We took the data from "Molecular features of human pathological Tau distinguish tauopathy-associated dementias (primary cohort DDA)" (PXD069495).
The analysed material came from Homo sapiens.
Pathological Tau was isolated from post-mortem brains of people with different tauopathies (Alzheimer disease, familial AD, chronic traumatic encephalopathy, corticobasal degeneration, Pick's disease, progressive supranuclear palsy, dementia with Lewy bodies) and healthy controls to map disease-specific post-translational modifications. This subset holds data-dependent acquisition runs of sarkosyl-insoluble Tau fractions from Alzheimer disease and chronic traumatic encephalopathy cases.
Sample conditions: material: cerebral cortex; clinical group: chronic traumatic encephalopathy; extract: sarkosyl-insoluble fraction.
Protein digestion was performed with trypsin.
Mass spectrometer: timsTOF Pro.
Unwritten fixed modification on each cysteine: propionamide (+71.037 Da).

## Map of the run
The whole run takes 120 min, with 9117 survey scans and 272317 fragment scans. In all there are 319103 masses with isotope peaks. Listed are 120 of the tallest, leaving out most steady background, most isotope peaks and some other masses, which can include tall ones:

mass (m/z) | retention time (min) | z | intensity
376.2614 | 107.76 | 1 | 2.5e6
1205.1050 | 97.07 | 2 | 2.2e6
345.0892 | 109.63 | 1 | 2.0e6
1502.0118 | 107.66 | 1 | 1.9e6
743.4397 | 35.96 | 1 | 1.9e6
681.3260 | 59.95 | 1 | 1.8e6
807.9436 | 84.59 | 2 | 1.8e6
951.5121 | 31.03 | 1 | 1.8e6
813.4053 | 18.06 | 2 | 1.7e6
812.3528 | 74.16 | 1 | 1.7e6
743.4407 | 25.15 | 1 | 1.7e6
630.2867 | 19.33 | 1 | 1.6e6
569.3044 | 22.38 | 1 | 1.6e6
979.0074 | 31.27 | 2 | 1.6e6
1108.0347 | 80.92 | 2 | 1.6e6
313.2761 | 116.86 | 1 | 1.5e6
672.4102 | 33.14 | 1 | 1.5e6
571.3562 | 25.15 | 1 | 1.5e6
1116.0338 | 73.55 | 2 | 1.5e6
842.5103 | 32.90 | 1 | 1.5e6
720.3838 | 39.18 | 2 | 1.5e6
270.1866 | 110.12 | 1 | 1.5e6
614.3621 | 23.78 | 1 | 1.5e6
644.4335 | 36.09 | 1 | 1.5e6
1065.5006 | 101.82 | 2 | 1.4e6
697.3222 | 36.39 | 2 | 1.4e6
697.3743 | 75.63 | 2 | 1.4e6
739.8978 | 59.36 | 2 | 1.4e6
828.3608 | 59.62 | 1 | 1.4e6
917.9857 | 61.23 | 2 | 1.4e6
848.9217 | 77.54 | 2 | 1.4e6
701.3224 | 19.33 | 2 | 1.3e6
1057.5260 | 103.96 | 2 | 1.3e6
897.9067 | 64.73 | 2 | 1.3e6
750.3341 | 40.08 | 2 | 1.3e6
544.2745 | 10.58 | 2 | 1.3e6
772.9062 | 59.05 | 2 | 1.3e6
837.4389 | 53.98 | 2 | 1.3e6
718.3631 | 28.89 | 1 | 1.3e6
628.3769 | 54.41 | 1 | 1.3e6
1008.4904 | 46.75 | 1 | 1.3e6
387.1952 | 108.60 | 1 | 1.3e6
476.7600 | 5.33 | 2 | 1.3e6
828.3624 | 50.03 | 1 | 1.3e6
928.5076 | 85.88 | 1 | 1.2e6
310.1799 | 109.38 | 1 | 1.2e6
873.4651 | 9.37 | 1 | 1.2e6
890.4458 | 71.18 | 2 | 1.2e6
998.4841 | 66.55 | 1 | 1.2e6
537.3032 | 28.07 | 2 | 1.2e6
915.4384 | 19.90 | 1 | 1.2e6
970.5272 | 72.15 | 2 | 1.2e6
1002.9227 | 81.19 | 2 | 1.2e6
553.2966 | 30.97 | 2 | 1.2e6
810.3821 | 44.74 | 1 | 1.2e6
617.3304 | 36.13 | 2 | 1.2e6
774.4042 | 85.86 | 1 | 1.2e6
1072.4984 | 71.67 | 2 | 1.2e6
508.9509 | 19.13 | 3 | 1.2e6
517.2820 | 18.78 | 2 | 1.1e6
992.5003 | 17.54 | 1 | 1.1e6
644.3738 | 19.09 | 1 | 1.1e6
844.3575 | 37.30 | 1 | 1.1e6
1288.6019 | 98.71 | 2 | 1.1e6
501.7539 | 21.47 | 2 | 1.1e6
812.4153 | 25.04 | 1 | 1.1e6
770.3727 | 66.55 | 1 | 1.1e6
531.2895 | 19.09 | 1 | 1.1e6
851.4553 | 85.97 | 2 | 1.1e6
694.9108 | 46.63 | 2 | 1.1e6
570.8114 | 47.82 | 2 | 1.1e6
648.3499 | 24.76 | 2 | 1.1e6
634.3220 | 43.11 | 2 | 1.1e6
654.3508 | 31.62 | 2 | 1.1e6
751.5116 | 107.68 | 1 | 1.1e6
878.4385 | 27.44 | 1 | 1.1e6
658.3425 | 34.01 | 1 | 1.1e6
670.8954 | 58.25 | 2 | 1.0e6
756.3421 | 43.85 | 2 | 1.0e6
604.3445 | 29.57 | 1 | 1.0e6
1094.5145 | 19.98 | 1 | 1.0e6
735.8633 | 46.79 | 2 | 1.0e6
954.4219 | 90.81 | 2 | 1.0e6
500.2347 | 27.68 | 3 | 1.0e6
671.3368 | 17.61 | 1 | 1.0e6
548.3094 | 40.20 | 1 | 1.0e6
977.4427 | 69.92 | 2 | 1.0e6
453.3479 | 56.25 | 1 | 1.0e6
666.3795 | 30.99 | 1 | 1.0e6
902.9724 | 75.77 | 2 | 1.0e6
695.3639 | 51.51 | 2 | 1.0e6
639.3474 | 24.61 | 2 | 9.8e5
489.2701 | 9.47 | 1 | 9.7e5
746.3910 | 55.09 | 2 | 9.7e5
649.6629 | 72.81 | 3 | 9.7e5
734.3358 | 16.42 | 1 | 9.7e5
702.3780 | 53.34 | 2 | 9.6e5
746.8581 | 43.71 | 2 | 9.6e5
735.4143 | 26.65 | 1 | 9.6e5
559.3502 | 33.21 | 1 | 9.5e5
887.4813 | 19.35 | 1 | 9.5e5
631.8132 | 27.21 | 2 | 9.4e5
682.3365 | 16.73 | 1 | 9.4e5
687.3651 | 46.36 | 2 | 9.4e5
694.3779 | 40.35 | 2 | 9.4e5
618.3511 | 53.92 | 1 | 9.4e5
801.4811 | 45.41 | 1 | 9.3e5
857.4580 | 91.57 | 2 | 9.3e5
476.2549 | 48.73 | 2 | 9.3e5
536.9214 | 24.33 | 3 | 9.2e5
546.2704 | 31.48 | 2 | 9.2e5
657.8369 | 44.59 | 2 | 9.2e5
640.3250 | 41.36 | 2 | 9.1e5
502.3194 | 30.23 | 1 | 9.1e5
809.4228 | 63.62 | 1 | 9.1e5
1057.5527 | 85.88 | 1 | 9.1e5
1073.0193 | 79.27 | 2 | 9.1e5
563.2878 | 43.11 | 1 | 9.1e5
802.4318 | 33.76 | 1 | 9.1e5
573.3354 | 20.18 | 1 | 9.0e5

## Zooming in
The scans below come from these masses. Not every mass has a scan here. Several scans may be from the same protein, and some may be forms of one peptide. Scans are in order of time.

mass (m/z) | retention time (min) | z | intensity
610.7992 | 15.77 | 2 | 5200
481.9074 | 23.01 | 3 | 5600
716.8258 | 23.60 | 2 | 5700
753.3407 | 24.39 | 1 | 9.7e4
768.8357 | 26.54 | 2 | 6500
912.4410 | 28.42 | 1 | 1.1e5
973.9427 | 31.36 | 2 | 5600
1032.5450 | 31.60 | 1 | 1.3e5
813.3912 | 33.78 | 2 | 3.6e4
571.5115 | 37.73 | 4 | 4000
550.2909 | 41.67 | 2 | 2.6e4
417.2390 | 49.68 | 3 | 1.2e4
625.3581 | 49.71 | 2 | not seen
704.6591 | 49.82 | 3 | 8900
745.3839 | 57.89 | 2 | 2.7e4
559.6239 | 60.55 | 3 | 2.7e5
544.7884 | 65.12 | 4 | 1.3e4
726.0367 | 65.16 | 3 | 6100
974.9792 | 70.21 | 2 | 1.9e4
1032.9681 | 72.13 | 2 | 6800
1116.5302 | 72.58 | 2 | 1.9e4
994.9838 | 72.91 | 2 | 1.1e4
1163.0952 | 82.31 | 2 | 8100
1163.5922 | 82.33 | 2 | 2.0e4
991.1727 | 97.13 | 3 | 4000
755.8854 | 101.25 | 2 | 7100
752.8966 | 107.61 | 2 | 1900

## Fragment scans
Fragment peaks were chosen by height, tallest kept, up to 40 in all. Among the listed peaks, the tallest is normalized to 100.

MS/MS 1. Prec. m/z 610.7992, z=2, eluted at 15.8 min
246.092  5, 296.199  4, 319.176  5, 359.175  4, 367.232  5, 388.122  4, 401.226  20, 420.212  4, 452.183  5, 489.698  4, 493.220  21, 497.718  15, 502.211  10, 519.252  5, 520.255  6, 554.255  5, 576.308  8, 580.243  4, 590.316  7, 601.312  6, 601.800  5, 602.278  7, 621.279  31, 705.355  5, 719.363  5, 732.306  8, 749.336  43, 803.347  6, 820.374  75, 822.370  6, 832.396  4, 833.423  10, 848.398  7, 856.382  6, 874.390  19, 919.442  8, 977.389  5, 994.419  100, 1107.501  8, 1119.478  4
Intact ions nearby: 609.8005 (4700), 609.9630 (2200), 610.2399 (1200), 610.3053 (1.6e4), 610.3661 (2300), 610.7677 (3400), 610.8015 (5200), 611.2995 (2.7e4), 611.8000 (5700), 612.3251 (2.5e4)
Assignment: IICAQQCSGR
How sure: 99%
From: Epidermal growth factor receptor (EGFR, P00533)
Marked peaks: 246.092 -> internal CA, 319.176 -> y3+, 359.175 -> internal ICA, 401.226 -> b3+, 493.220 -> y4+, 497.718 -> y8++, 502.211 -> internal CAQQ, 554.255 -> y9++, 601.800 -> p-H2O++, 602.278 -> p-NH3++, 621.279 -> y5+, 732.306 -> y6-NH3+, 749.336 -> y6+, 803.347 -> y7-NH3+, 820.374 -> y7+, 977.389 -> y8-NH3+, 994.419 -> y8+, 1107.501 -> y9+

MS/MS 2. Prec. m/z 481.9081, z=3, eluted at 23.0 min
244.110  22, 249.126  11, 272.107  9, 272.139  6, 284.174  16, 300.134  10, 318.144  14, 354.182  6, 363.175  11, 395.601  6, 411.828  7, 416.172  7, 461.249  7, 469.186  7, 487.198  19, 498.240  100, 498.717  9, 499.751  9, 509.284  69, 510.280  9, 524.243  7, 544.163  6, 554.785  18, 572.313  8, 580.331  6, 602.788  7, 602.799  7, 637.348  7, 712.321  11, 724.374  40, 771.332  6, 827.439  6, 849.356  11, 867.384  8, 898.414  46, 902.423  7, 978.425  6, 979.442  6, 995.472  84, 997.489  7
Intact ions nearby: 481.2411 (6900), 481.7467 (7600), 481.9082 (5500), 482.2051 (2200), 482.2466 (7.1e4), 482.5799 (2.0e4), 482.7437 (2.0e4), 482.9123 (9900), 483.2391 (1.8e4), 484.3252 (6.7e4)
Assignment: FTSIPCSQPQHK
How sure: 99%
From: Rho GTPase-activating protein 35 (ARHGAP35, Q9NRY4)
Marked peaks: 244.110 -> internal PC-CO, 249.126 -> b2+, 272.107 -> internal PC, 284.174 -> y2+, 318.144 -> b3-H2O+, 354.182 -> y6-NH3++, 487.198 -> internal PCSQ, 498.240 -> y8++, 509.284 -> y4+, 554.785 -> y9++, 637.348 -> y5+, 724.374 -> y6+, 898.414 -> y7+, 995.472 -> y8+

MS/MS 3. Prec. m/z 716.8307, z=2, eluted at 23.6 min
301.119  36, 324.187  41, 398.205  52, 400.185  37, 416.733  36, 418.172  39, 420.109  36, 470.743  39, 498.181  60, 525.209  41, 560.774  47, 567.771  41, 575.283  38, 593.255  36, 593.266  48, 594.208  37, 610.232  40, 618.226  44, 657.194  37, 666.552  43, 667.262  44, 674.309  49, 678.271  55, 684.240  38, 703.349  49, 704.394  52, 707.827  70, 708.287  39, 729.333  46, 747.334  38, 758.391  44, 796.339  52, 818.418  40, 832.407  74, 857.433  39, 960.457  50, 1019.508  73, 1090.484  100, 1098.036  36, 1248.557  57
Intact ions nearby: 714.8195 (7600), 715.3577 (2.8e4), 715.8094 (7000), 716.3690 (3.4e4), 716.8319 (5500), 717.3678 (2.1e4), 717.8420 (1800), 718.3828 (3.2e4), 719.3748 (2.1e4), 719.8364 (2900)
Assignment: SPSAMQQQDGLDR
How sure: 90%
From: TBC1 domain family member 4 (TBC1D4, O60343)
Marked peaks: 575.283 -> y5+, 703.349 -> y6+, 707.827 -> p-H2O++, 1090.484 -> y9+, 1248.557 -> y11+

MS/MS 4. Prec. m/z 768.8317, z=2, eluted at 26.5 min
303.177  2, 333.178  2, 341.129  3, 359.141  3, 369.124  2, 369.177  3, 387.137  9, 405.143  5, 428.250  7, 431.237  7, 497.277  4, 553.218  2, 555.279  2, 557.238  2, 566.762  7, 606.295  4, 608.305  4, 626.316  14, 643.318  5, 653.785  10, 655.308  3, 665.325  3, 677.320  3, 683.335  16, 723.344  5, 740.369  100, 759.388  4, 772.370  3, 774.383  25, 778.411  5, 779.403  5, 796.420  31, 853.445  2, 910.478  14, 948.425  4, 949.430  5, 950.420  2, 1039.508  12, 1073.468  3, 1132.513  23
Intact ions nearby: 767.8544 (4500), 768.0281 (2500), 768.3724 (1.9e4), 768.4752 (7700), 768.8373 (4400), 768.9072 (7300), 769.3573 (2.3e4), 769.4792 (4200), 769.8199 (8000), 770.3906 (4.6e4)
Assignment: ETCPSCPACVDAK
How sure: 99%
From: Rho GTPase-activating protein 35 (ARHGAP35, Q9NRY4)
Marked peaks: 333.178 -> y3+, 341.129 -> internal CPS-H2O, 359.141 -> internal CPS, 387.137 -> b3-H2O+, 405.143 -> b3+, 557.238 -> internal PACVD, 566.762 -> y10++, 606.295 -> y5+, 653.785 -> y11++, 677.320 -> y6+, 774.383 -> y7+, 948.425 -> y8+, 949.430 -> y8+ isotope, 1132.513 -> y10+

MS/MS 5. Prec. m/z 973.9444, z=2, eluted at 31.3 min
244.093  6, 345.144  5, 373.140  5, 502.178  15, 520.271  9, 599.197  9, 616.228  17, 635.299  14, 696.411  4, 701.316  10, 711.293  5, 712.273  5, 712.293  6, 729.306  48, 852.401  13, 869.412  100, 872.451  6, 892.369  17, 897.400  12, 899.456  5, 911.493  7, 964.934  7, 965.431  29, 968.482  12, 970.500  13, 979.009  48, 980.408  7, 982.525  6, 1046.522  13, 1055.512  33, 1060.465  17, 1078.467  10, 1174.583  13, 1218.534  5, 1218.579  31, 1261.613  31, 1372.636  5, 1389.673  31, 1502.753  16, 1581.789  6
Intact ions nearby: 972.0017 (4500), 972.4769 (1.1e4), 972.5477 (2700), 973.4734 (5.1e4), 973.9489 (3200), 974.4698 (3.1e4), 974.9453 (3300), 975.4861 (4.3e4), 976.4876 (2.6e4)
Assignment: NEEENIYSVPHDSTQGK
How sure: 99%
From: Rho GTPase-activating protein 35 (ARHGAP35, Q9NRY4)
Marked peaks: 244.093 -> b2+, 345.144 -> a3+, 373.140 -> b3+, 502.178 -> b4+, 520.271 -> y5+, 599.197 -> b5-NH3+, 616.228 -> b5+, 635.299 -> y6+, 711.293 -> b6-H2O+, 712.273 -> b6-NH3+, 729.306 -> b6+, 852.401 -> y15++, 869.412 -> y8+, 892.369 -> b7+, 964.934 -> p-H2O++, 965.431 -> p-NH3++, 968.482 -> y9+, 1055.512 -> y10+, 1060.465 -> b9-H2O+, 1078.467 -> b9+, 1218.579 -> y11+

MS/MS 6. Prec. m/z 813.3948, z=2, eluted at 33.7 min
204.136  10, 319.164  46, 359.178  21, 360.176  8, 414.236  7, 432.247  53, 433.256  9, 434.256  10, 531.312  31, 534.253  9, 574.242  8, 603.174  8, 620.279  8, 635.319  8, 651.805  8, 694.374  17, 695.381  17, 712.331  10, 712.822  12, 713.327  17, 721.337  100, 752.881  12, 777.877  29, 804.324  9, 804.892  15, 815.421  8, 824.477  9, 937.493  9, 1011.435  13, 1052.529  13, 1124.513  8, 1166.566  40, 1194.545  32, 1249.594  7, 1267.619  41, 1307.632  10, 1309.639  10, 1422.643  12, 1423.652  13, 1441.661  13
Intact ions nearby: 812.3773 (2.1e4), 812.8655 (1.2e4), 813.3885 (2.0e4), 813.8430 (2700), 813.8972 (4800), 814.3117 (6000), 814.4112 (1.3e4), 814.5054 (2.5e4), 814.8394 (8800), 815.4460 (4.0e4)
Assignment: ALCTNDDKYVIDGK
How sure: 99%
From: Rho GTPase-activating protein 35 (ARHGAP35, Q9NRY4)
Marked peaks: 204.136 -> y2+, 319.164 -> y3+, 359.178 -> b3+, 414.236 -> y4-H2O+, 432.247 -> y4+, 531.312 -> y5+, 694.374 -> y6+, 712.331 -> y12-H2O++, 712.822 -> y12-NH3++, 713.327 -> y12-NH3++ isotope, 721.337 -> y12++, 777.877 -> y13++, 804.324 -> b7+, 804.892 -> p-NH3++, 937.493 -> y8+, 1052.529 -> y9+, 1166.566 -> y10+, 1194.545 -> b10+, 1249.594 -> y11-H2O+, 1267.619 -> y11+, 1307.632 -> b11+, 1422.643 -> b12+, 1423.652 -> y12-H2O+, 1441.661 -> y12+

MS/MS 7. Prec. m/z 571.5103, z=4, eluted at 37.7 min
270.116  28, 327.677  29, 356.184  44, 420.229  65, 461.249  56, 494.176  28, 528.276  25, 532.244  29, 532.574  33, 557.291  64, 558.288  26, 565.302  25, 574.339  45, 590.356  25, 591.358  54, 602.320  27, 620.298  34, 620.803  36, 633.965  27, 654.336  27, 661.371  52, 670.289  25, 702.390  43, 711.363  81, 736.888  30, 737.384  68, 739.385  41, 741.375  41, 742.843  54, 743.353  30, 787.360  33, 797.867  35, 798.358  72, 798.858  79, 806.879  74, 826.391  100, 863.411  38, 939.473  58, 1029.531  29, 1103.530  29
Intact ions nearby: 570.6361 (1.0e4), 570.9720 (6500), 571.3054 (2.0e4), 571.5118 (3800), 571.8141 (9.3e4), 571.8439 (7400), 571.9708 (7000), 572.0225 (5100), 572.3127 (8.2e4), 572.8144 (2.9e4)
Assignment: GPDNCIQCAHYIDGPHCVK
How sure: 99%
From: Epidermal growth factor receptor (EGFR, P00533)
Marked peaks: 327.677 -> y5++, 356.184 -> y6++, 420.229 -> y3+, 557.291 -> y4+, 620.298 -> y10++, 620.803 -> y10++ isotope, 633.965 -> y15+++, 654.336 -> y5+, 711.363 -> y6+, 742.843 -> y12++, 797.867 -> y13-H2O++, 798.358 -> y13-NH3++, 798.858 -> y13-NH3++ isotope, 806.879 -> y13++, 826.391 -> y7+, 863.411 -> y14++, 939.473 -> y8+

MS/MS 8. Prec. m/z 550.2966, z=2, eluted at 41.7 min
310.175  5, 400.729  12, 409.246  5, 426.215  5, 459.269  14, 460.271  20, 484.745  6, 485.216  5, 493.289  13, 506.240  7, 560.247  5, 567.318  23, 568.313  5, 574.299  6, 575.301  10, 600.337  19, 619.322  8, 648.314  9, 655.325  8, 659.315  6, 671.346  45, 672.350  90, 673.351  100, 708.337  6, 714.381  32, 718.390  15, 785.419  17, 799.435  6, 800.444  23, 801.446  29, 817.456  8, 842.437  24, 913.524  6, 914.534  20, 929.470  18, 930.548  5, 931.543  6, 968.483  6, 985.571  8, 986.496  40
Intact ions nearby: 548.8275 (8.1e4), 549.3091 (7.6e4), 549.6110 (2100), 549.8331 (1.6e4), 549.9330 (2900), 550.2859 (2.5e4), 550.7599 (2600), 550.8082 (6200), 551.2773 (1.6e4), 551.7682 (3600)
Assignment: LGSGAFGTVYK
How sure: 99%
From: Epidermal growth factor receptor (EGFR, P00533) (or a close relative)
Marked peaks: 310.175 -> y2+, 409.246 -> y3+, 484.745 -> y10-H2O++, 567.318 -> y5+, 714.381 -> y6+, 785.419 -> y7+, 842.437 -> y8+, 929.470 -> y9+, 968.483 -> y10-H2O+, 986.496 -> y10+

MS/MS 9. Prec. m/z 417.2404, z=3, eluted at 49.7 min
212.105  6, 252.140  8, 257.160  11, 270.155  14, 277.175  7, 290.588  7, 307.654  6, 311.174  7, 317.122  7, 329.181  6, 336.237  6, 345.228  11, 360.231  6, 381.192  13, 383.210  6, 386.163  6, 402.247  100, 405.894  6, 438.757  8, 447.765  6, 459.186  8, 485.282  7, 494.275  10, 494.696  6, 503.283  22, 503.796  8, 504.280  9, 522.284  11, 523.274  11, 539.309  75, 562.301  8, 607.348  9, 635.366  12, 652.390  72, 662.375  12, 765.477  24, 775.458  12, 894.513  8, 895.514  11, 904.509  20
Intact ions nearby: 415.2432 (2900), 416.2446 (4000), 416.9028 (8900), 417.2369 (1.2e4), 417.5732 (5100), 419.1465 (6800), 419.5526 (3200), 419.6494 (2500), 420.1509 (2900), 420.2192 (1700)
Assignment: NLQEILHGAVR
How sure: 99%
From: Epidermal growth factor receptor (EGFR, P00533)
Marked peaks: 257.160 -> y2-NH3+, 270.155 -> y5++, 345.228 -> y3+, 402.247 -> y4+, 438.757 -> y8-H2O++, 447.765 -> y8++, 503.283 -> y9-NH3++, 522.284 -> y5-NH3+, 539.309 -> y5+, 635.366 -> y6-NH3+, 652.390 -> y6+, 765.477 -> y7+, 894.513 -> y8+

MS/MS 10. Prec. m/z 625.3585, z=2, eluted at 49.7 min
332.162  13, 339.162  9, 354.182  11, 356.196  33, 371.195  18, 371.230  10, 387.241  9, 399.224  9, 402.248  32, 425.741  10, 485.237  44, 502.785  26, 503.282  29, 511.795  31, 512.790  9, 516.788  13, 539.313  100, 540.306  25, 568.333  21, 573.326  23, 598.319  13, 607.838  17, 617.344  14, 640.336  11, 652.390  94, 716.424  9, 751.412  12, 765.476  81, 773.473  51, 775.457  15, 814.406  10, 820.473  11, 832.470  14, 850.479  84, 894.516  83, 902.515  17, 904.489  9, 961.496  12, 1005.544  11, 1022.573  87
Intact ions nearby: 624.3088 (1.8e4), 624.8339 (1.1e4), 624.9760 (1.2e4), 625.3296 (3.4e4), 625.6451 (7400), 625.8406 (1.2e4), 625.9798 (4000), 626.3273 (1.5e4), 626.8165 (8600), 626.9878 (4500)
The same neutral mass as scan 9, at another charge and at about the same time. The peaks in common include scan 9's y4+, y5+, y6+, y7+ and y8+.
Assignment: NLQEILHGAVR
How sure: 99%
From: Epidermal growth factor receptor (EGFR, P00533)
Marked peaks: 339.162 -> b3-NH3+, 356.196 -> b3+, 371.195 -> internal LQE, 402.248 -> y4+, 485.237 -> b4+, 502.785 -> y9-H2O++, 503.282 -> y9-NH3++, 511.795 -> y9++, 539.313 -> y5+, 568.333 -> y10++, 598.319 -> b5+, 652.390 -> y6+, 765.476 -> y7+, 894.516 -> y8+, 1005.544 -> y9-NH3+, 1022.573 -> y9+

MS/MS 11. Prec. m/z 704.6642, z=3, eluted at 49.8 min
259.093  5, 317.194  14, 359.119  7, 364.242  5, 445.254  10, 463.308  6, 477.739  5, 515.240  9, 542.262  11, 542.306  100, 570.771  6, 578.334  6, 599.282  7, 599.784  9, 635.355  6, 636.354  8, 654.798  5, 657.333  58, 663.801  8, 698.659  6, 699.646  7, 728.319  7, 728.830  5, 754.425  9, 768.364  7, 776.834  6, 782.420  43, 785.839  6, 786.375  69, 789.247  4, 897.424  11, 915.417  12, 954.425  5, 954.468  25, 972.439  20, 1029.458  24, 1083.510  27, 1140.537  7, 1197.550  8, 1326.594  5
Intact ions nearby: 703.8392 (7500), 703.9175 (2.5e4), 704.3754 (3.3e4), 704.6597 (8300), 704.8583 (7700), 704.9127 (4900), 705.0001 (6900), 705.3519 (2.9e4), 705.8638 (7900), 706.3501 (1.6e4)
Assignment: unidentified

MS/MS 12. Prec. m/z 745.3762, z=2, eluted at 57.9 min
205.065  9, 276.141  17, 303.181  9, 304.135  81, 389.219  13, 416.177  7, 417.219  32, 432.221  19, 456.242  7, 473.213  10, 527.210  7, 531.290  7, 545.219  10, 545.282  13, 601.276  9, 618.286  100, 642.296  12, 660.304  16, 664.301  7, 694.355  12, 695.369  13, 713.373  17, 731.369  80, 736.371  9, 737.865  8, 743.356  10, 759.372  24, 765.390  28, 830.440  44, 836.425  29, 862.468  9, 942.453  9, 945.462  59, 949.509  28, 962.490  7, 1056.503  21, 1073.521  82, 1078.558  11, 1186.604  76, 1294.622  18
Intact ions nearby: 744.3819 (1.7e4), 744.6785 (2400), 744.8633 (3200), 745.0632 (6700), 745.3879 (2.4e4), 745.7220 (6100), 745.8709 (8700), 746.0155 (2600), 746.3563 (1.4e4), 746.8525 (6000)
Assignment: M[Oxidation]GVIQDVLGEEQR
How sure: 99%
From: Rho GTPase-activating protein 35 (ARHGAP35, Q9NRY4)
Marked peaks: 205.065 -> b2+, 276.141 -> a3+, 303.181 -> y2+, 304.135 -> b3+, 417.219 -> b4+, 432.221 -> y3+, 545.282 -> b5+, 618.286 -> y5+, 642.296 -> b6-H2O+, 660.304 -> b6+, 695.369 -> b7-CH4SO+, 713.373 -> p-CH4SO++, 731.369 -> y6+, 736.371 -> p-H2O++, 759.372 -> b7+, 830.440 -> y7+, 945.462 -> y8+, 1056.503 -> y9-NH3+, 1073.521 -> y9+, 1186.604 -> y10+

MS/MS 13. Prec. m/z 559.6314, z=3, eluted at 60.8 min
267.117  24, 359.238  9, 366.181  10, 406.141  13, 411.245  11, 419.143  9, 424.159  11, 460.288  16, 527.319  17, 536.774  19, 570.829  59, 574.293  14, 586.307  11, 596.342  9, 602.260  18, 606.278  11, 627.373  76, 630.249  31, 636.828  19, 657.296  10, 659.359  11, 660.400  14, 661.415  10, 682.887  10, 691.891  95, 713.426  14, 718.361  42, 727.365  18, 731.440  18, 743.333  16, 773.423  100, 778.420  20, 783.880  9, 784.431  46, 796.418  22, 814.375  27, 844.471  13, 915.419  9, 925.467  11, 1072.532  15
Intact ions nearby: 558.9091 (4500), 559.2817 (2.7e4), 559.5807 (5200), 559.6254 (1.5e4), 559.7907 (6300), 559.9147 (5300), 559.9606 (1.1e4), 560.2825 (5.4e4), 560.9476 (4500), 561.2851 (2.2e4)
Assignment: MYELSLRPIEGNVR
How sure: 99%
From: Rho GTPase-activating protein 35 (ARHGAP35, Q9NRY4)
Marked peaks: 267.117 -> a2+, 406.141 -> b3-H2O+, 424.159 -> b3+, 527.319 -> y9++, 570.829 -> y10++, 574.293 -> y5+, 627.373 -> y11++, 636.828 -> b11-NH3++, 682.887 -> y12-H2O++, 691.891 -> y12++, 773.423 -> y13++, 784.431 -> y7+
Probably co-isolated: FSHEEIAMATVTALR (3+, m/z 559.29): 359.238 -> y3+, 460.288 -> y4+, 630.249 -> b5+, 660.400 -> y6+, 731.440 -> y7+, 743.333 -> b6+, 814.375 -> b7+

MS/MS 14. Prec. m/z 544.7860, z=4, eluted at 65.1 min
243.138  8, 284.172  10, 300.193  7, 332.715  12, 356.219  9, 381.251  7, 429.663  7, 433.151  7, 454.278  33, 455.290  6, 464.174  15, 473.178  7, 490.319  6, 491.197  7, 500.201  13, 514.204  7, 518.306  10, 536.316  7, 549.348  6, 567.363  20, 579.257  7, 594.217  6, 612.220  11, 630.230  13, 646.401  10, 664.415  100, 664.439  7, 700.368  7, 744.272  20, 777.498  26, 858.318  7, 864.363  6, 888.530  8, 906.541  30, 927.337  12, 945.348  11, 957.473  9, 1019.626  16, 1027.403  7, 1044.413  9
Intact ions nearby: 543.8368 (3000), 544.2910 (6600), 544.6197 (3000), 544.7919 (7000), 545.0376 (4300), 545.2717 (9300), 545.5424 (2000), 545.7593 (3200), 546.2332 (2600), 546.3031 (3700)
Assignment: SSHCGSNNSVLLELPIGLHK
How sure: 99%
From: Rho GTPase-activating protein 35 (ARHGAP35, Q9NRY4)
Marked peaks: 284.172 -> y2+, 300.193 -> internal SVL, 356.219 -> internal LLE, 381.251 -> internal LPIG, 429.663 -> b8++, 433.151 -> internal CGSN, 454.278 -> y4+, 455.290 -> internal VLLE, 464.174 -> b9-H2O++, 473.178 -> b9++, 514.204 -> b10-NH3++, 518.306 -> internal PIGLH, 567.363 -> y5+, 579.257 -> b11++, 612.220 -> b6-H2O+, 630.230 -> b6+, 664.415 -> y6+, 744.272 -> b7+, 777.498 -> y7+, 858.318 -> b8+, 888.530 -> y8-H2O+, 906.541 -> y8+, 927.337 -> b9-H2O+, 945.348 -> b9+, 1019.626 -> y9+, 1044.413 -> b10+

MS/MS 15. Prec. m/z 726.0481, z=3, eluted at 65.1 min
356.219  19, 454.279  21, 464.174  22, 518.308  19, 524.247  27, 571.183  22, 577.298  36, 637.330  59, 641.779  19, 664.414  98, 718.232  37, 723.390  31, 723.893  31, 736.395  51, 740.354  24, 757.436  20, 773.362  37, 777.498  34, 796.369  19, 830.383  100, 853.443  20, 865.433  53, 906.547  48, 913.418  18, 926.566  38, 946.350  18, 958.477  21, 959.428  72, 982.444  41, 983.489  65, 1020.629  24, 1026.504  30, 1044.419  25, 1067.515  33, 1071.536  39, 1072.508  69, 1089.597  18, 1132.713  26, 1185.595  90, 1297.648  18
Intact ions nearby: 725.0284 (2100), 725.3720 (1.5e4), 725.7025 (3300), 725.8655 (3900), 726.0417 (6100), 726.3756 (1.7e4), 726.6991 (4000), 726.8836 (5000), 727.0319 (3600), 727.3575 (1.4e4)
Same neutral mass as scan 14, at another charge and at about the same time. Recurring here: that scan's b10+, y4+, y6+, y7+ and y8+.
Assignment: SSHCGSNNSVLLELPIGLHK
How sure: 90%
From: Rho GTPase-activating protein 35 (ARHGAP35, Q9NRY4)
Marked peaks: 454.279 -> y4+, 464.174 -> b9-H2O++, 664.414 -> y6+, 777.498 -> y7+, 906.547 -> y8+, 1044.419 -> b10+, 1132.713 -> y10+

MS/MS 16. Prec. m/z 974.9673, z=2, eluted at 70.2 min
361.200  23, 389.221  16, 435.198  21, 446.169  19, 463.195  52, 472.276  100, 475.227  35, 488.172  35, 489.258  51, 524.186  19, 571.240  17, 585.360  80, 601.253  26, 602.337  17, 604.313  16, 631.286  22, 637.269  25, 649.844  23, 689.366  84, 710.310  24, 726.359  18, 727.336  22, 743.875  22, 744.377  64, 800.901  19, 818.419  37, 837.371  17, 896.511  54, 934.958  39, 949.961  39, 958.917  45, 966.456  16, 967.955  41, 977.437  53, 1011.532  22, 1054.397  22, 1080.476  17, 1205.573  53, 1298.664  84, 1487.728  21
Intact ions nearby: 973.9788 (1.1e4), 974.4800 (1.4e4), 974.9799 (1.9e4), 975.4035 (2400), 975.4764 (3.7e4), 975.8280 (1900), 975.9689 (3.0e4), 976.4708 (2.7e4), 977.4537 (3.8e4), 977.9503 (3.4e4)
Assignment: FSNNPALCNVESIQWR
How sure: 99%
From: Epidermal growth factor receptor (EGFR, P00533)
Marked peaks: 361.200 -> y2+, 435.198 -> a4+, 446.169 -> b4-NH3+, 463.195 -> b4+, 489.258 -> y3+, 602.337 -> y4+, 631.286 -> b6+, 726.359 -> b7-H2O+, 727.336 -> b7-NH3+, 743.875 -> y12++, 744.377 -> b7+, 800.901 -> y13++, 818.419 -> y6+, 966.456 -> p-NH3++, 1205.573 -> y9+
Probably co-isolated: FLQM[Oxidation]CNDDPDVLPDLK (2+, m/z 975.46): 389.221 -> b3+, 472.276 -> y4+, 585.360 -> y5+, 896.511 -> y8+, 1011.532 -> y9+, 1054.397 -> b8+

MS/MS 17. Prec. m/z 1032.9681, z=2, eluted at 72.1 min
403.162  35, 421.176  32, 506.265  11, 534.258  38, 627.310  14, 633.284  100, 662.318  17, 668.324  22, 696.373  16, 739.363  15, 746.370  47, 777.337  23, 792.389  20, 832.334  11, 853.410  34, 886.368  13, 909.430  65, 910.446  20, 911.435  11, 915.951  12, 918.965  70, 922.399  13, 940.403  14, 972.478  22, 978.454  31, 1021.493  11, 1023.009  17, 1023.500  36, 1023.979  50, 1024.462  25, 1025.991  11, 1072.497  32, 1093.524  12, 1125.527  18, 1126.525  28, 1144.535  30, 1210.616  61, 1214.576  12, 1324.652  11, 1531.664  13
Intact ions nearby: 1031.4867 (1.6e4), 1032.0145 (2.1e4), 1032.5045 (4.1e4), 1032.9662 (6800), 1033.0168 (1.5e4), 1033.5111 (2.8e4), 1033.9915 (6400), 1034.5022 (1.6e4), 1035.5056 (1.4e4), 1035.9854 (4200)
Assignment: VADTFQDYFGECSEAAIK
How sure: 90%
From: AP-3 complex subunit mu-1 (AP3M1, Q9Y2T2)
Marked peaks: 534.258 -> b5+, 662.318 -> b6+, 777.337 -> b7+, 792.389 -> y7+, 922.399 -> b8-H2O+, 940.403 -> b8+, 978.454 -> y9+, 1023.979 -> p-H2O++, 1024.462 -> p-NH3++, 1125.527 -> y10+, 1531.664 -> y13+

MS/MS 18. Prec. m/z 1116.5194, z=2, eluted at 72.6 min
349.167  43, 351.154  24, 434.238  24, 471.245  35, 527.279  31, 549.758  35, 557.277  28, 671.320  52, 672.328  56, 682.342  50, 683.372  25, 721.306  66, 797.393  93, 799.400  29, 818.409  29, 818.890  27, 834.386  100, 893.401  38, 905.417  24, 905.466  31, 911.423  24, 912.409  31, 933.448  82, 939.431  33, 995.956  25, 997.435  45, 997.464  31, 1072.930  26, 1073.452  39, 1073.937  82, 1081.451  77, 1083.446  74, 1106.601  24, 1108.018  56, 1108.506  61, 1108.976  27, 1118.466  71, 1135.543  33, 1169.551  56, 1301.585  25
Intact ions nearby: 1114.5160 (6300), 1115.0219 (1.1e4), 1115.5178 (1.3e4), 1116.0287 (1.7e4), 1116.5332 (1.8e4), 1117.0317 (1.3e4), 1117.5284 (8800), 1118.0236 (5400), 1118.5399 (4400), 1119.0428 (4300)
Assignment: EILDEAYVMASVDNPHVCR
How sure: 90%
From: Epidermal growth factor receptor (EGFR, P00533)
Marked peaks: 349.167 -> y2+, 471.245 -> b4+, 671.320 -> b6+, 682.342 -> y5+, 834.386 -> b7+, 893.401 -> y7-H2O+, 905.466 -> a8+, 911.423 -> y7+, 933.448 -> b8+, 1108.018 -> p-NH3++, 1135.543 -> b10+

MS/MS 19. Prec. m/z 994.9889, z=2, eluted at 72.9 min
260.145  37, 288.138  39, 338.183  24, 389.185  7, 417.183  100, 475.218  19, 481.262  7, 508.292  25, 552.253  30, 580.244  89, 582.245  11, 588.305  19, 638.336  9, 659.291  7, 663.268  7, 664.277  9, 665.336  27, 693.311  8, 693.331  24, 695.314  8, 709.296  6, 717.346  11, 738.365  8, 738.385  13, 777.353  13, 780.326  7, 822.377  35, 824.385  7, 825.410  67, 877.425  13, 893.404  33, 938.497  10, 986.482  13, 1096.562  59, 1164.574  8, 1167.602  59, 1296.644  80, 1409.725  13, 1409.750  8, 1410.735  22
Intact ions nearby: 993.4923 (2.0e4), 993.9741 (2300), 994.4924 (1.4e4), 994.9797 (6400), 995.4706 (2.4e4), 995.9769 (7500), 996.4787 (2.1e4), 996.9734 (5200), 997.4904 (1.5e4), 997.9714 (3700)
Assignment: CIEYIEATGLSTEGIYR
How sure: 99%
From: Rho GTPase-activating protein 35 (ARHGAP35, Q9NRY4)
Marked peaks: 260.145 -> a2+, 288.138 -> b2+, 338.183 -> y2+, 389.185 -> a3+, 417.183 -> b3+, 508.292 -> y4+, 552.253 -> a4+, 580.244 -> b4+, 665.336 -> a5+, 693.331 -> b5+, 738.385 -> y6+, 822.377 -> b6+, 825.410 -> y7+, 893.404 -> b7+, 938.497 -> y8+, 986.482 -> p-NH3++, 1096.562 -> y10+, 1164.574 -> b10+, 1167.602 -> y11+, 1296.644 -> y12+, 1409.725 -> y13+

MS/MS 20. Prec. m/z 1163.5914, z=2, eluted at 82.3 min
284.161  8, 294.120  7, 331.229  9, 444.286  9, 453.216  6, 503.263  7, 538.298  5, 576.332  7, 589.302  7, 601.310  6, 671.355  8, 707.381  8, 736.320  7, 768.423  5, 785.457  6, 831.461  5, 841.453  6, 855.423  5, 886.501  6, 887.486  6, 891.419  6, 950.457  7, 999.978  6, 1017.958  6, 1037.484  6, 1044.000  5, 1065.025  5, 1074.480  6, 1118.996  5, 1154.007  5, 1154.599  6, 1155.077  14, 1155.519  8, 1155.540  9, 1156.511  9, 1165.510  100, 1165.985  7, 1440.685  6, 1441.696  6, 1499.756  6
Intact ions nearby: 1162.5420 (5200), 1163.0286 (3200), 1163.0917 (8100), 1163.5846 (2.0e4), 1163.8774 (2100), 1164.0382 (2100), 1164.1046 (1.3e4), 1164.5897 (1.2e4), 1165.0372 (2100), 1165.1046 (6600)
Assignment: VVLNMNLTPTQGSYTFDPVTK at M+1
How sure: 30%
Other possibilities: VVLNMNLTPTQ[Deamidated]GSYTFDPVTK 10%
Either deamidation, or the instrument picked a heavier isotope.
From: AP-3 complex subunit mu-1 (AP3M1, Q9Y2T2), if the peptide is right
Marked peaks for the first candidate: 444.286 -> y4+, 671.355 -> b6+, 950.457 -> y17++, 1154.599 -> p-NH3++, 1440.685 -> y13+, 1441.696 -> y13+ isotope

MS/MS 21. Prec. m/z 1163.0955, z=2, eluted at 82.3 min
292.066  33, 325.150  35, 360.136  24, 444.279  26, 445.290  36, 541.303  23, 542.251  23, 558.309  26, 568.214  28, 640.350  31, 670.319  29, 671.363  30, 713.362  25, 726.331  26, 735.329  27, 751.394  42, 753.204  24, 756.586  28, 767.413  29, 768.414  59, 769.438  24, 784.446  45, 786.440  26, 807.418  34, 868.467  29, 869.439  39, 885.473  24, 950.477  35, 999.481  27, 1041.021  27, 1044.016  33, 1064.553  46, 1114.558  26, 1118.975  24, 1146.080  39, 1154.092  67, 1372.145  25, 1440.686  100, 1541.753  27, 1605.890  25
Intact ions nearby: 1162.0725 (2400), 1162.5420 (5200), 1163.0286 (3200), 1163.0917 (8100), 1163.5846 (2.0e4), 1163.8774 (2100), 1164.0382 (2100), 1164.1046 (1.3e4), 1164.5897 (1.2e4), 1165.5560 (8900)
Assignment: VVLNMNLTPTQGSYTFDPVTK
How sure: 90%
From: AP-3 complex subunit mu-1 (AP3M1, Q9Y2T2)
Marked peaks: 360.136 -> internal NMN, 444.279 -> y4+, 541.303 -> y5-H2O+, 671.363 -> b6+, 767.413 -> b7-NH3+, 784.446 -> b7+, 807.418 -> y7+, 868.467 -> b8-NH3+, 885.473 -> b8+, 950.477 -> y17++, 1114.558 -> y10+, 1154.092 -> p-H2O++, 1440.686 -> y13+, 1541.753 -> y14+

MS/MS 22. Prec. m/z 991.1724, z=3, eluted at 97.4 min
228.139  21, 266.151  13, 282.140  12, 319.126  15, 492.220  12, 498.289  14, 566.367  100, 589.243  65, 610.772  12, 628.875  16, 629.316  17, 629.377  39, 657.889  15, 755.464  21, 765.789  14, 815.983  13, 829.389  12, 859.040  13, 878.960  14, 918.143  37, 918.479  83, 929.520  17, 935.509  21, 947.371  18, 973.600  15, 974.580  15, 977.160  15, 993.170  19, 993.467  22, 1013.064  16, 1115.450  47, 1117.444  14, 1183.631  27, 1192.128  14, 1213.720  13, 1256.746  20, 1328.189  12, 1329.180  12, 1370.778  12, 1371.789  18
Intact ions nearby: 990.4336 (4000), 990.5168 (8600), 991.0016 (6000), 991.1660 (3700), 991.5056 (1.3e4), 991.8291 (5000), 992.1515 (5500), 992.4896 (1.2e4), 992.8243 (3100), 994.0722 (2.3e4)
Assignment: YGPPCPSCPAPEFLGGPSVFLFPPKPK
How sure: 90%
From: Immunoglobulin heavy constant gamma 4 (IGHG4, P01861)
Marked peaks: 266.151 -> internal PAP, 566.367 -> y5+, 589.243 -> b5+, 628.875 -> y11++, 815.983 -> y15++, 947.371 -> b8+, 973.600 -> y8+, 1013.064 -> y19++, 1115.450 -> b10+, 1183.631 -> y22-NH3++, 1192.128 -> y22++, 1256.746 -> y11+, 1370.778 -> y13+, 1371.789 -> y13+ isotope

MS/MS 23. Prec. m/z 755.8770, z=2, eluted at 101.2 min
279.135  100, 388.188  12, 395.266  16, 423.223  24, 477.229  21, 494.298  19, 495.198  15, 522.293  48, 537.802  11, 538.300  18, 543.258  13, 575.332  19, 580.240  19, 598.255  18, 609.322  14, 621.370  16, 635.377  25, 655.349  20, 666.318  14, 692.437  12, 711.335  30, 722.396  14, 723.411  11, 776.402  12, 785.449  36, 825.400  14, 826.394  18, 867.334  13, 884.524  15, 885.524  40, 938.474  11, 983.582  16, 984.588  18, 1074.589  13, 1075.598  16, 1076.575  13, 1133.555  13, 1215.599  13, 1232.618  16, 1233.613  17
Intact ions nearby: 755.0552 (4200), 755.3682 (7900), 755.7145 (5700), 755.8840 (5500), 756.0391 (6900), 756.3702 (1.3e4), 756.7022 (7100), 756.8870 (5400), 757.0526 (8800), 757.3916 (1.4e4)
Assignment: SFFSELPDPLVPY
How sure: 80%
From: Rho GTPase-activating protein 35 (ARHGAP35, Q9NRY4), if the peptide is right
Marked peaks: 279.135 -> y2+, 423.223 -> internal LPDP, 522.293 -> internal PDPLV, 580.240 -> b5-H2O+, 598.255 -> b5+, 711.335 -> b6+, 1133.555 -> b10+, 1232.618 -> b11+, 1233.613 -> b11+ isotope

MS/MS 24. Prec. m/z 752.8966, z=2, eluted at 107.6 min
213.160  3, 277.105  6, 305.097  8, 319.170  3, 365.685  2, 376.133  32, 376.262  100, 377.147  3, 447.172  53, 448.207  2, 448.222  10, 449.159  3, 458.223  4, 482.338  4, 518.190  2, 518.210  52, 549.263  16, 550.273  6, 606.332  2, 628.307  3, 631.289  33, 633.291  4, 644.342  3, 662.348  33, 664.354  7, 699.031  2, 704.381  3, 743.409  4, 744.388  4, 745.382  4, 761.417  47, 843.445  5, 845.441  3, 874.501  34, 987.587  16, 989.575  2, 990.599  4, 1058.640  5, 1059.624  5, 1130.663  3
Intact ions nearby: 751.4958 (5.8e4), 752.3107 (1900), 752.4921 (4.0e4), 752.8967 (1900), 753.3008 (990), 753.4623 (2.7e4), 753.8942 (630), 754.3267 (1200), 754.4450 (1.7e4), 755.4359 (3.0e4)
Assignment: ACQKEVLITWDK
How sure: 70%
From: TBC1 domain family member 4 (TBC1D4, O60343), if the peptide is right
Marked peaks: 365.685 -> b6++, 448.222 -> y3+, 549.263 -> y4+, 631.289 -> b5+, 644.342 -> y5-H2O+, 662.348 -> y5+, 744.388 -> p-NH3++, 843.445 -> b7+, 874.501 -> y7+

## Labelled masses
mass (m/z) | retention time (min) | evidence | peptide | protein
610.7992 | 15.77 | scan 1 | IICAQQCSGR | EGFR
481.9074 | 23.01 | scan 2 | FTSIPCSQPQHK | ARHGAP35
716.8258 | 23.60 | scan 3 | SPSAMQQQDGLDR | TBC1D4
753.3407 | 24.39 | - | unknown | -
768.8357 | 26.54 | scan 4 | ETCPSCPACVDAK | ARHGAP35
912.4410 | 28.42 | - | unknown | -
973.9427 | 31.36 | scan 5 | NEEENIYSVPHDSTQGK | ARHGAP35
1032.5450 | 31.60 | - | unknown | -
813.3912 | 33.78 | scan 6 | ALCTNDDKYVIDGK | ARHGAP35
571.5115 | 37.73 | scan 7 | GPDNCIQCAHYIDGPHCVK | EGFR
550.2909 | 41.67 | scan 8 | LGSGAFGTVYK | EGFR (or a close relative)
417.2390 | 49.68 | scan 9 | NLQEILHGAVR | EGFR
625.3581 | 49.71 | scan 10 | NLQEILHGAVR | EGFR
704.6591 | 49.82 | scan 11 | unknown | -
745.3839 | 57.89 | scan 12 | M[Oxidation]GVIQDVLGEEQR | ARHGAP35
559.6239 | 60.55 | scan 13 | MYELSLRPIEGNVR | ARHGAP35
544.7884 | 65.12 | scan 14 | SSHCGSNNSVLLELPIGLHK | ARHGAP35
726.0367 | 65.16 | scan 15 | SSHCGSNNSVLLELPIGLHK | ARHGAP35
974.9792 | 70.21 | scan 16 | FSNNPALCNVESIQWR | EGFR
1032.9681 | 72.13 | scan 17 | VADTFQDYFGECSEAAIK | AP3M1
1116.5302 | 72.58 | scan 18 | EILDEAYVMASVDNPHVCR | EGFR
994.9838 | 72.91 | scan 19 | CIEYIEATGLSTEGIYR | ARHGAP35
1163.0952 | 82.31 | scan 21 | VVLNMNLTPTQGSYTFDPVTK | AP3M1
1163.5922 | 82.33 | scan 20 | VVLNMNLTPTQGSYTFDPVTK at M+1 (only a guess) | AP3M1, if the peptide is right
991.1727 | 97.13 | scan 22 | YGPPCPSCPAPEFLGGPSVFLFPPKPK | IGHG4
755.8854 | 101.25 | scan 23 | SFFSELPDPLVPY (uncertain) | ARHGAP35, if the peptide is right
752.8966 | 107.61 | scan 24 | ACQKEVLITWDK (uncertain) | TBC1D4, if the peptide is right

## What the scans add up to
- Scans 1, 7, 8, 9, 10, 16 and 18: 6 peptides of Epidermal growth factor receptor (EGFR, P00533). These scans cover residues 139-165, 213-222, 575-593, 718-728 and 758-776 of its 1210 residues. 1 of the peptides could also come from a close relative.
- Scans 2, 4, 5, 6, 12, 13, 14, 15 and 19: 8 peptides of Rho GTPase-activating protein 35 (ARHGAP35, Q9NRY4). These scans cover residues 517-529, 557-569, 618-645, 811-830, 919-930, 1099-1115 and 1268-1284 of its 1499 residues. Scan 23 may belong here too.
- Scans 17 and 21: 2 peptides of AP-3 complex subunit mu-1 (AP3M1, Q9Y2T2). These scans cover residues 86-103 and 317-337 of its 418 residues. Scan 20 may belong here too.